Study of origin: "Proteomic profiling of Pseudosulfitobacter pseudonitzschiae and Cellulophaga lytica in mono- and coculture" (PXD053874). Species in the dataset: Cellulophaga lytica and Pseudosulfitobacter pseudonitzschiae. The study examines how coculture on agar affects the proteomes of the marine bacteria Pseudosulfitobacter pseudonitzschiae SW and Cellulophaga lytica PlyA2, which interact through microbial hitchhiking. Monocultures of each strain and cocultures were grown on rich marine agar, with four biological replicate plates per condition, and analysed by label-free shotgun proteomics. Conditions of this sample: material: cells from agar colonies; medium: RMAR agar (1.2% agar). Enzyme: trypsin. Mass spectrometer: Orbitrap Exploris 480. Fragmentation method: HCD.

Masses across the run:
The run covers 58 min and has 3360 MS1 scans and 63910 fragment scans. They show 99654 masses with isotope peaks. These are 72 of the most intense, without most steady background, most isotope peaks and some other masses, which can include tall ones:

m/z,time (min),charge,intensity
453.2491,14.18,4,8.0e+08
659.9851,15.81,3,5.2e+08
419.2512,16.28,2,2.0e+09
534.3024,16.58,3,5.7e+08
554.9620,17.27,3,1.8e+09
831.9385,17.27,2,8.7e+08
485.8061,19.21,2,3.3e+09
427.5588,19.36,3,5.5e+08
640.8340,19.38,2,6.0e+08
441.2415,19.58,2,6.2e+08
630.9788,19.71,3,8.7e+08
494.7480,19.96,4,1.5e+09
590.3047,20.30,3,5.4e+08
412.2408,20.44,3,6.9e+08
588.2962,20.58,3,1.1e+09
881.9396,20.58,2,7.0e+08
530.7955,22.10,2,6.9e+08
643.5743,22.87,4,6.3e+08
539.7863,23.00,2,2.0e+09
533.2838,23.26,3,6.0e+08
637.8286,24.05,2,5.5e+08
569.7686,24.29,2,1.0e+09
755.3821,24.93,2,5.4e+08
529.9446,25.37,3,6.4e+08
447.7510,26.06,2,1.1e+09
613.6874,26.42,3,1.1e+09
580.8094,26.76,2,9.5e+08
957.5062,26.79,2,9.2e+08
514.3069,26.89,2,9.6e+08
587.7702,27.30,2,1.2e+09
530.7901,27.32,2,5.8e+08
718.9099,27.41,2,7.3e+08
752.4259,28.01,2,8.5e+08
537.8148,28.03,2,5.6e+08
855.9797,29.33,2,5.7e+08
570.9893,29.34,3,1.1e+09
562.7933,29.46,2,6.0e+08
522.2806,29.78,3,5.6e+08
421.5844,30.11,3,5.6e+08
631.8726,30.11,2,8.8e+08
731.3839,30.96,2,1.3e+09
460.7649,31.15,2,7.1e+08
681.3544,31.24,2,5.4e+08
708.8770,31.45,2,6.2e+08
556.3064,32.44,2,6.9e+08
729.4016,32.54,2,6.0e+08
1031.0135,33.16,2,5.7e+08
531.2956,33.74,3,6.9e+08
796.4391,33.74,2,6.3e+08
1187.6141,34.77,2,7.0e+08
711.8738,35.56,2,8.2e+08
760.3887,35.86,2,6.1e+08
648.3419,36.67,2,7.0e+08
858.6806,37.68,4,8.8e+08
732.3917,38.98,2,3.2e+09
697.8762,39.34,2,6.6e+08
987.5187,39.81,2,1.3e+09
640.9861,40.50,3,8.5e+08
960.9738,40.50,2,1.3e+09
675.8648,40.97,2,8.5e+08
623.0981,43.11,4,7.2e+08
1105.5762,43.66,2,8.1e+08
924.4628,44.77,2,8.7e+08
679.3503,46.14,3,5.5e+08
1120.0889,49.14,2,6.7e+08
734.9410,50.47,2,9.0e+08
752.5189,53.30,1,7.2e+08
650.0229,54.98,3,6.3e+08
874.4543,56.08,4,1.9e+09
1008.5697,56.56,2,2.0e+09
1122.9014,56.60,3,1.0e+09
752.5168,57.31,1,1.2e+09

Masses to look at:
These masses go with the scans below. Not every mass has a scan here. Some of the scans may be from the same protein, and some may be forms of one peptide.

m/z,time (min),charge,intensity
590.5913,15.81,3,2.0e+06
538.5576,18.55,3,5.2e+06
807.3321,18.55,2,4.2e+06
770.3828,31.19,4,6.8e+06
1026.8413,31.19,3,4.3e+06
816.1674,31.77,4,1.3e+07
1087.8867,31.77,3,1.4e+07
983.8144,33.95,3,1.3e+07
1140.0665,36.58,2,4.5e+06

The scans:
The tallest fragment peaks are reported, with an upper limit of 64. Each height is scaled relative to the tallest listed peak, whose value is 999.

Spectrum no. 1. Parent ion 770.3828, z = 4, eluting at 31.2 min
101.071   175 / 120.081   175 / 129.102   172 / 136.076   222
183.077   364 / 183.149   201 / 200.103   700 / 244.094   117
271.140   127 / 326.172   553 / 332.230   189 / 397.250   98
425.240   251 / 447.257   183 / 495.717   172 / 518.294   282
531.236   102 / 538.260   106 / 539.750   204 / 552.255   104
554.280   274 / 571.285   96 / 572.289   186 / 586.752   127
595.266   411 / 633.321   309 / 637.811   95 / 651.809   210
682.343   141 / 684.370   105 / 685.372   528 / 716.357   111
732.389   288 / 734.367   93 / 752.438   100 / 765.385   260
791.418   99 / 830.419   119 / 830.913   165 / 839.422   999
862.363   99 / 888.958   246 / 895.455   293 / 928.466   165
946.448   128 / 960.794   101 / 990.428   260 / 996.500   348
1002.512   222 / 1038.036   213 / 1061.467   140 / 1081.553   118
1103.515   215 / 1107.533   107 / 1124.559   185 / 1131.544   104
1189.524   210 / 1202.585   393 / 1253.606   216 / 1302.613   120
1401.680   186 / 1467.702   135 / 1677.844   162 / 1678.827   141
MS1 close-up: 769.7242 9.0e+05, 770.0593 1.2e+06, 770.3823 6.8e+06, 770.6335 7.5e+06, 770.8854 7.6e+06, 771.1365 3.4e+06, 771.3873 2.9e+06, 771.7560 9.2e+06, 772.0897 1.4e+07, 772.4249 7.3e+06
Peptide: AQAEDRFQDQIVPIDVEQTYVDAN(deam)GKK (prob. 99%)
Fragment matches:
imm(Q) 101.071
imm(F) 120.081
y1-H2O 129.102
imm(Y) 136.076
b2-NH3 183.077
b2 200.103
QD internal 244.094
b3 271.140
PID internal 326.172
y3 332.230
VPID internal 425.240
y4 447.257
y5 518.294
b9^2+ 531.236
PIDVE internal 554.280
b10-NH3^2+ 586.752
b10^2+ 595.266
y6 633.321
b11^2+ 651.809
PIDVEQ internal 682.343
y7 732.389
y15-H2O^2+ 830.419
y15-NH3^2+ 830.913
y15^2+ 839.422
y16^2+ 888.958
y8 895.455
b8 946.448
y9 996.500
b9 1061.467
y10-NH3 1107.533
y10 1124.559
b10 1189.524
y11 1253.606
b11 1302.613
b12 1401.680
y13 1467.702
y15 1677.844

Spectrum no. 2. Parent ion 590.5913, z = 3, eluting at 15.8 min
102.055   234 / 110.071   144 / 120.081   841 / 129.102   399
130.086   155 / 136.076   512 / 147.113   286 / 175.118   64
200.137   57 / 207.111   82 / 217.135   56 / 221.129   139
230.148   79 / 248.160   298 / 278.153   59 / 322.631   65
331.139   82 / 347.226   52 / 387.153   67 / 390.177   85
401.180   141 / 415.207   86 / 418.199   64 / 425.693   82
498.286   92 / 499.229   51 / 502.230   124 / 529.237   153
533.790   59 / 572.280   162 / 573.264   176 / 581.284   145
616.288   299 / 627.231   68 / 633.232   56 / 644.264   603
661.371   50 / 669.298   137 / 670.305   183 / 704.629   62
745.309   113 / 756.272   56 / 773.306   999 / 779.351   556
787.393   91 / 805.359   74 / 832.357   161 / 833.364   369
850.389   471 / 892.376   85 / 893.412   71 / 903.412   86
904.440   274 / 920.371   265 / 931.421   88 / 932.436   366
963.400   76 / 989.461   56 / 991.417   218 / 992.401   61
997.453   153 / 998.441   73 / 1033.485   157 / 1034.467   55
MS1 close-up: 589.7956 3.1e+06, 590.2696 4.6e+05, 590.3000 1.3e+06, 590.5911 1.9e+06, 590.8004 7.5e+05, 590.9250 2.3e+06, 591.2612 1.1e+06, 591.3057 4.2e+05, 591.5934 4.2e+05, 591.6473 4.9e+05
Peptide: REDQDEFAYNSHMK (prob. 99%)
Fragment matches:
imm(E) 102.055
imm(H) 110.071
imm(F) 120.081
y1-H2O 129.102
y1-NH3 130.086
imm(Y) 136.076
y1 147.113
y2 278.153
b5^2+ 322.631
b6^2+ 387.153
y6^2+ 390.177
b3 401.180
y3 415.207
y7^2+ 425.693
y8^2+ 499.229
b4 529.237
y5 616.288
b5-NH3 627.231
b5 644.264
a6 745.309
b6-NH3 756.272
b6 773.306
y6 779.351
y7-NH3 833.364
y7 850.389
a7 892.376
b7 920.371
b8 991.417
y8 997.453

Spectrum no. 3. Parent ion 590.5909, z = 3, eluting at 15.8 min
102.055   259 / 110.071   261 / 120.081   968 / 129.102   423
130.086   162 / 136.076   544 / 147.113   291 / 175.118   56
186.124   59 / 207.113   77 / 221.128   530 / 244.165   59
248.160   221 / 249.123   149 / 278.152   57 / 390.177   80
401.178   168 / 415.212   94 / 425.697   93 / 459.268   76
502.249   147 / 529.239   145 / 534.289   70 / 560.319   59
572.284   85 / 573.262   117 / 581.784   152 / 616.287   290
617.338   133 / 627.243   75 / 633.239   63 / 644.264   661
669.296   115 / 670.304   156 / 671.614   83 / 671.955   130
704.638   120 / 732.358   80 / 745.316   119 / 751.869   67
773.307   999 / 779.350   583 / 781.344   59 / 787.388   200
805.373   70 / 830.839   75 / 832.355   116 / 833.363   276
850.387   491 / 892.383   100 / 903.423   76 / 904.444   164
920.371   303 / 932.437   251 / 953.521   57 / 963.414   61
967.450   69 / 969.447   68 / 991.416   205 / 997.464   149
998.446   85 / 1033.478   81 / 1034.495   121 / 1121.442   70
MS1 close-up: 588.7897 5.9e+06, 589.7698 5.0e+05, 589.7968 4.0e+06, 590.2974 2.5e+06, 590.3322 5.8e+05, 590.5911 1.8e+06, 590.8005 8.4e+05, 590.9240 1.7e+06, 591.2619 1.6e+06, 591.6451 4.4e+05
The same precursor as scan 2 and at about the same time. The peaks in common include scan 2's y2, y3, y5, y6, y6^2+, y7, y7^2+ and y8.
Peptide: REDQDEFAYNSHMK (prob. 99%)
Fragment matches:
imm(E) 102.055
imm(H) 110.071
imm(F) 120.081
y1-H2O 129.102
y1-NH3 130.086
imm(Y) 136.076
y1 147.113
y2 278.152
y6^2+ 390.177
b3 401.178
y3 415.212
y7^2+ 425.697
y4 502.249
b4 529.239
y5 616.287
b5-NH3 627.243
b5 644.264
b6 773.307
y6 779.350
y7-NH3 833.363
y7 850.387
a7 892.383
b7 920.371
a8 963.414
b8 991.416
y8 997.464

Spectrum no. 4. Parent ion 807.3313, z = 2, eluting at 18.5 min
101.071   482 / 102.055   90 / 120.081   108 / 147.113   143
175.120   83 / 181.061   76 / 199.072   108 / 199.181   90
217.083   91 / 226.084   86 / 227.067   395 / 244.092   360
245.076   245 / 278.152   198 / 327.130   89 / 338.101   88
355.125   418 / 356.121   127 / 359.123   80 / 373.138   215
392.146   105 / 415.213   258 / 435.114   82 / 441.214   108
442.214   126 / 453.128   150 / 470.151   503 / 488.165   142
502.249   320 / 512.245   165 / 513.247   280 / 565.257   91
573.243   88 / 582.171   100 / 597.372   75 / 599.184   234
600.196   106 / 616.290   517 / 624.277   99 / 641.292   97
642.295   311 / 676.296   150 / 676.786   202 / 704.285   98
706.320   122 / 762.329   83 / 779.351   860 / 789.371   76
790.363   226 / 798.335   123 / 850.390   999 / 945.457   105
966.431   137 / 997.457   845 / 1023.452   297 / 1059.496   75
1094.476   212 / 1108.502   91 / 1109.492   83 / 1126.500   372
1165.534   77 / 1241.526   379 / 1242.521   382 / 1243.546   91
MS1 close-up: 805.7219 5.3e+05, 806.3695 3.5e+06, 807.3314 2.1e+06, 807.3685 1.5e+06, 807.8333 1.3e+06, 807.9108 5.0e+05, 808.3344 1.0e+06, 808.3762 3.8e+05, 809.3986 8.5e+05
Relative to scan 3, this peptide measures about 156.10 Da lighter. Shared peaks include that scan's y1, y2, y3, y4, y5, y6, y7 and y8. Shifted by that mass: that scan's b3 to 245.076 (b2 here), b4 to 373.138 (b3 here), b5 to 488.165 (b4 here).
Peptide: EDQDEFAYNSHMK (prob. 99%)
Fragment matches:
imm(Q) 101.071
a1 102.055
imm(F) 120.081
y1 147.113
a2 217.083
b2-H2O 227.067
DQ internal 244.092
b2 245.076
y2 278.152
b3-H2O 355.125
DQD internal 359.123
b3 373.138
DEF internal 392.146
y3 415.213
b4-H2O 470.151
b4 488.165
y4 502.249
y5 616.290
y11-H2O^2+ 676.296
y11-NH3^2+ 676.786
y6-NH3 762.329
y6 779.351
prec-H2O^2+ 798.335
y7 850.390
y8 997.457
y9-H2O 1108.502
y9 1126.500
y10 1241.526
y10 M+1 1242.521
Likely interfering peptide: KAQGIVTQAQGSSAAGWSQSSSER (3+, m/z 807.73): y1 175.120, y5 565.257, b6 597.372, y8 966.431, y9 1023.452, y11 1165.534

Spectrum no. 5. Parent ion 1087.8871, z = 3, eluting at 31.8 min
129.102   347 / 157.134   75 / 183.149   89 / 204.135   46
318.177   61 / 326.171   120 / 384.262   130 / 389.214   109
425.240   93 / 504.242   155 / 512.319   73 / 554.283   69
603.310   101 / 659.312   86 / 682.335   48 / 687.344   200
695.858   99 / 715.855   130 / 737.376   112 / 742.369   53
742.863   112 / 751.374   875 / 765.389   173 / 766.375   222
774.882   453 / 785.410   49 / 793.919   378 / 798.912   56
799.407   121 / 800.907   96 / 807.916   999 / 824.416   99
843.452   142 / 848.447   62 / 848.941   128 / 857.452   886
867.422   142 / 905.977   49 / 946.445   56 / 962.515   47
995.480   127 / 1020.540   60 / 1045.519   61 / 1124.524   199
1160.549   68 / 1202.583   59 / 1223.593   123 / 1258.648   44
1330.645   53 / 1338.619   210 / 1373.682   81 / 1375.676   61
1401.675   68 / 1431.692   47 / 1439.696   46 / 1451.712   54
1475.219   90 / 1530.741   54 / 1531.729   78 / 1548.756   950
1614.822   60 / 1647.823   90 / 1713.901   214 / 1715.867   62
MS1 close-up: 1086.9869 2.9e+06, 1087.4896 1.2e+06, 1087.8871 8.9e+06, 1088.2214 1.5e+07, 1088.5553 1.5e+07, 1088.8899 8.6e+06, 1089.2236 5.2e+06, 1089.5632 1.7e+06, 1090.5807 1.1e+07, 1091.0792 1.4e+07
Peptide: ALKAQAEDRFQDQIVPIDVEQTYVDANGK (prob. 99%)
Fragment matches:
y1-H2O 129.102
a2 157.134
y2 204.135
y3 318.177
PID internal 326.171
b4 384.262
y4 389.214
VPID internal 425.240
y5 504.242
b5 512.319
PIDVE internal 554.283
y6 603.310
b12^2+ 687.344
b13-H2O^2+ 742.369
b13-NH3^2+ 742.863
b13^2+ 751.374
y7 766.375
y14^2+ 774.882
b14-H2O^2+ 798.912
b14-NH3^2+ 799.407
b14^2+ 807.916
y15^2+ 824.416
b15-H2O^2+ 848.447
b15-NH3^2+ 848.941
b15^2+ 857.452
y8 867.422
b16^2+ 905.977
b17^2+ 962.515
y9 995.480
y10 1124.524
y11 1223.593
b11 1258.648
y12 1338.619
b12 1373.682
y24^2+ 1375.676
y25^2+ 1439.696
y13 1451.712
y26^2+ 1475.219
y14-H2O 1530.741
y14-NH3 1531.729
y14 1548.756
b14 1614.822
y15 1647.823
b15 1713.901

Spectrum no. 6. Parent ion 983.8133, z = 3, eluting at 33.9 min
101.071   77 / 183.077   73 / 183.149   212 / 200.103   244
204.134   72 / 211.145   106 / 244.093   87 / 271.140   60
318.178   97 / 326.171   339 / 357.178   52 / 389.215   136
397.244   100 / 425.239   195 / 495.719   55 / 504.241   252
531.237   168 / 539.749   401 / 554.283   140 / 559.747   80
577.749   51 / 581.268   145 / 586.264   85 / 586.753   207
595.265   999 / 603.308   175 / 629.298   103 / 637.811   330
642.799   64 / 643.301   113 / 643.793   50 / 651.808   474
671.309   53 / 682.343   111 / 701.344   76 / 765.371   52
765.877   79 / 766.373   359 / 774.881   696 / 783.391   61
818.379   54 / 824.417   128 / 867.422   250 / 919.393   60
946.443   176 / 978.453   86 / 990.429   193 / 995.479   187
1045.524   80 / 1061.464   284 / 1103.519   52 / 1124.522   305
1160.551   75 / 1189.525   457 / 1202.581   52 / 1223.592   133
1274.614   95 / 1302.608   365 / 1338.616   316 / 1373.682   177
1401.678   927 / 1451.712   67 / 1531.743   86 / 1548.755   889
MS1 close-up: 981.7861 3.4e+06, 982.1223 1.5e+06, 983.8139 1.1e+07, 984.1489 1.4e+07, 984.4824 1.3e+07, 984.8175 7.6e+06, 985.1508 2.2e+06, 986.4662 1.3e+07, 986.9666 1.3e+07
Against scan 5, the neutral mass is about 312.22 Da lighter. The peaks in common include that scan's y9, y10, y11, y12, y13, y14, y14^2+ and y15^2+. Shifted by that mass, divided by the ion's charge: that scan's b5 to 200.103 (b2 here), b11 to 946.443 (b8 here), b12 to 1061.464 (b9 here), b12^2+ to 531.237 (b9^2+ here), b13^2+ to 595.265 (b10^2+ here).
Peptide: AQAEDRFQDQIVPIDVEQTYVDANGK (prob. 99%)
Fragment matches:
imm(Q) 101.071
b2-NH3 183.077
PI-CO internal 183.149
b2 200.103
y2 204.134
PI internal 211.145
QD internal 244.093
b3 271.140
y3 318.178
PID internal 326.171
DQI internal 357.178
y4 389.215
VPID internal 425.239
y5 504.241
b9^2+ 531.237
PIDVE internal 554.283
b10-H2O^2+ 586.264
b10-NH3^2+ 586.753
b10^2+ 595.265
y6 603.308
b11-H2O^2+ 642.799
b11^2+ 651.808
b6 671.309
PIDVEQ internal 682.343
b12^2+ 701.344
y14-H2O^2+ 765.877
y7 766.373
y14^2+ 774.881
b7 818.379
y15^2+ 824.417
y8 867.422
b8 946.443
y9-NH3 978.453
y9 995.479
b9 1061.464
y10 1124.522
b10 1189.525
y11 1223.592
a11 1274.614
b11 1302.608
y12 1338.616
a12 1373.682
b12 1401.678
y13 1451.712
y14 1548.755

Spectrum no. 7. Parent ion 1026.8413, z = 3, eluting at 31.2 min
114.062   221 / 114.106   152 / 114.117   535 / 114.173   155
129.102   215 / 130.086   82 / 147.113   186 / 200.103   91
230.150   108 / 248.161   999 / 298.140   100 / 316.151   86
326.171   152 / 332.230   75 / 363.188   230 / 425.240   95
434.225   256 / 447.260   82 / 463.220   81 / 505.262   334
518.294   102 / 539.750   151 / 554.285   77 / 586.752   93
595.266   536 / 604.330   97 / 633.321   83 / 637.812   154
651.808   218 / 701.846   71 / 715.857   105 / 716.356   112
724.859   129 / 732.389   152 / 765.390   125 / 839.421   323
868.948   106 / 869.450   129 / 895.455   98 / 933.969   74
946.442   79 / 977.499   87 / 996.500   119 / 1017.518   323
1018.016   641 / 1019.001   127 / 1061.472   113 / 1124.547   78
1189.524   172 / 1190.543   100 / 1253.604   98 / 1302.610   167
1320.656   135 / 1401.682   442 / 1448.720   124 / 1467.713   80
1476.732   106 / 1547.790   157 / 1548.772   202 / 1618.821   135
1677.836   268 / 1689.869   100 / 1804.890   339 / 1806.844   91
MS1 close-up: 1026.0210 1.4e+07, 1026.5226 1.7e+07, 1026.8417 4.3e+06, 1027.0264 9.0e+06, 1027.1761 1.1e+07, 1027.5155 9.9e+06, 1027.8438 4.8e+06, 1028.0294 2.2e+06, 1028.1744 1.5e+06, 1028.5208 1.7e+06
Same neutral mass as scan 1, in a different charge state and at about the same time. The peaks in common include that scan's y5, y6, y7, y8, y9, y11, y15 and y15^2+.
Peptide: AQAEDRFQDQIVPIDVEQTYVDAN(deam)GKK (prob. 98%)
Fragment matches:
y1-H2O 129.102
y1-NH3 130.086
y1 147.113
b2 200.103
PID internal 326.171
y3 332.230
VPID internal 425.240
y4 447.260
y5 518.294
PIDVE internal 554.285
b10-NH3^2+ 586.752
b10^2+ 595.266
y6 633.321
b11^2+ 651.808
y7 732.389
y15^2+ 839.421
y8 895.455
b8 946.442
y9 996.500
b9 1061.472
b10 1189.524
y11 1253.604
b11 1302.610
b12 1401.682
y15 1677.836

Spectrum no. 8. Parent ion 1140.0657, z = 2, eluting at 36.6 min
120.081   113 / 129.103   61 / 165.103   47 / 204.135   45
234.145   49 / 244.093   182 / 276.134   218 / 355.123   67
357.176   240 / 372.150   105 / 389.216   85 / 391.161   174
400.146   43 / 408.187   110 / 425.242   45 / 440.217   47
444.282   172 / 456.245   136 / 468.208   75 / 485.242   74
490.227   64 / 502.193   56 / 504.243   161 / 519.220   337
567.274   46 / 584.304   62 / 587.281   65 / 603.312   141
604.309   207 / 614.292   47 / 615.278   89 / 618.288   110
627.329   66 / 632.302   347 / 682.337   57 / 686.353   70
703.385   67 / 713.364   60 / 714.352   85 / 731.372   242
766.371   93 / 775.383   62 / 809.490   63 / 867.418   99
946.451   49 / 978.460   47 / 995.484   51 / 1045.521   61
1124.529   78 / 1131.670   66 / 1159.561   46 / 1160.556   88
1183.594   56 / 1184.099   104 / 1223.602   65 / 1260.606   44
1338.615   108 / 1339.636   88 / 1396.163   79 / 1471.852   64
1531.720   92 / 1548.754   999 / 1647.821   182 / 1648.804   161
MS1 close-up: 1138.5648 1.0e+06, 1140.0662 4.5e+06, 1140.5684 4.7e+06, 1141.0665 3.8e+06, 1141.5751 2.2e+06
Relative to scan 6, the neutral mass is about 670.30 Da lighter. Shared peaks include that scan's y6, y7, y8, y9, y10, y11, y12 and y14. Shifted by that mass: that scan's b8 to 276.134 (b2 here), b9 to 391.161 (b3 here), b10 to 519.220 (b4 here), b11 to 632.302 (b5 here), b12 to 731.372 (b6 here).
Peptide: FQDQIVPIDVEQTYVDANGK (prob. 99%)
Fragment matches:
imm(F) 120.081
y1-H2O 129.103
y2 204.135
QD internal 244.093
b2 276.134
DQI internal 357.176
QDQ internal 372.150
y4 389.216
b3 391.161
VPID internal 425.242
DQIV internal 456.245
b4-NH3 502.193
y5 504.243
b4 519.220
y6 603.312
a5 604.309
b5-H2O 614.292
b5-NH3 615.278
b5 632.302
PIDVEQ internal 682.337
b6-H2O 713.364
b6-NH3 714.352
b6 731.372
y7 766.371
y8 867.418
y9-NH3 978.460
y9 995.484
y10 1124.529
y11 1223.602
y12 1338.615
y14-NH3 1531.720
y14 1548.754
y15 1647.821

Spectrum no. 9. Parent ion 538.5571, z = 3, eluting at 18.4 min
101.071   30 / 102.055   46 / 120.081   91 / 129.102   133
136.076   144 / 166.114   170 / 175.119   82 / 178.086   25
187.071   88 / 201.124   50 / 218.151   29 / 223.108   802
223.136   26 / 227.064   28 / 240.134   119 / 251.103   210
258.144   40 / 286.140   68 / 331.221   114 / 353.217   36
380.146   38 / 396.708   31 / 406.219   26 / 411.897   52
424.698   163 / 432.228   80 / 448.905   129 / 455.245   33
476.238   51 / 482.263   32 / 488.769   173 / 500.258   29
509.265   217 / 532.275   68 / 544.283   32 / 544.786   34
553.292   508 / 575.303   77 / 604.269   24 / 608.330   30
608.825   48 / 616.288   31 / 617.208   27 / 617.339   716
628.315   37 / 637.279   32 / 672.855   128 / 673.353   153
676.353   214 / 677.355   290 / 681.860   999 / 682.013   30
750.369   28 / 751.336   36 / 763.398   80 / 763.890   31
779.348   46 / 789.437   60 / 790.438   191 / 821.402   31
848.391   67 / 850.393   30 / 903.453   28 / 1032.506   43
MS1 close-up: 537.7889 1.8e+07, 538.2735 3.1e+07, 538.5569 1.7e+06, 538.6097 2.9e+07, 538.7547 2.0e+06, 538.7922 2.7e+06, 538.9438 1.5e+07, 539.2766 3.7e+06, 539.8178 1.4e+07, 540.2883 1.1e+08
The same neutral mass as scan 4, in a different charge state and at about the same time. Recurring here: scan 4's y5, y6 and y7.
Peptide: EDQDEFAYNSHMK (prob. 90%)
Fragment matches:
imm(Q) 101.071
a1 102.055
imm(F) 120.081
y1-H2O 129.102
imm(Y) 136.076
b2-H2O 227.064
y5 616.288
b5 617.208
y6 779.348
y7 850.393
Likely interfering peptide: EGVITVEEAK (2+, m/z 537.79): b2 187.071, y2 218.151, b3 286.140, y4 476.238, y5 575.303, y6 676.353, y7 789.437

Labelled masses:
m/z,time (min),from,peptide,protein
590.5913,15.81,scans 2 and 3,REDQDEFAYNSHMK,Acetyl-CoA acetyltransferase (F0RIL7)
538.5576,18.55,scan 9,EDQDEFAYNSHMK,Acetyl-CoA acetyltransferase (F0RIL7)
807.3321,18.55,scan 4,EDQDEFAYNSHMK,Acetyl-CoA acetyltransferase (F0RIL7)
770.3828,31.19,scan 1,AQAEDRFQDQIVPIDVEQTYVDAN(deam)GKK,Acetyl-CoA acetyltransferase (F0RIL7)
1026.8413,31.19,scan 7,AQAEDRFQDQIVPIDVEQTYVDAN(deam)GKK,Acetyl-CoA acetyltransferase (F0RIL7)
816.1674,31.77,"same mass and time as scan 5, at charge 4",ALKAQAEDRFQDQIVPIDVEQTYVDANGK,Acetyl-CoA acetyltransferase (F0RIL7)
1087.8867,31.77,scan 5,ALKAQAEDRFQDQIVPIDVEQTYVDANGK,Acetyl-CoA acetyltransferase (F0RIL7)
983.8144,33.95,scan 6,AQAEDRFQDQIVPIDVEQTYVDANGK,Acetyl-CoA acetyltransferase (F0RIL7)
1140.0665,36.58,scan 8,FQDQIVPIDVEQTYVDANGK,Acetyl-CoA acetyltransferase (F0RIL7)

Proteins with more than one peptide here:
- Scans 1, 2, 3, 4, 5, 6, 7, 8 and 9: 6 peptides of Acetyl-CoA acetyltransferase (Celly_2544, F0RIL7). These scans cover residues 164-207 of its 396 residues.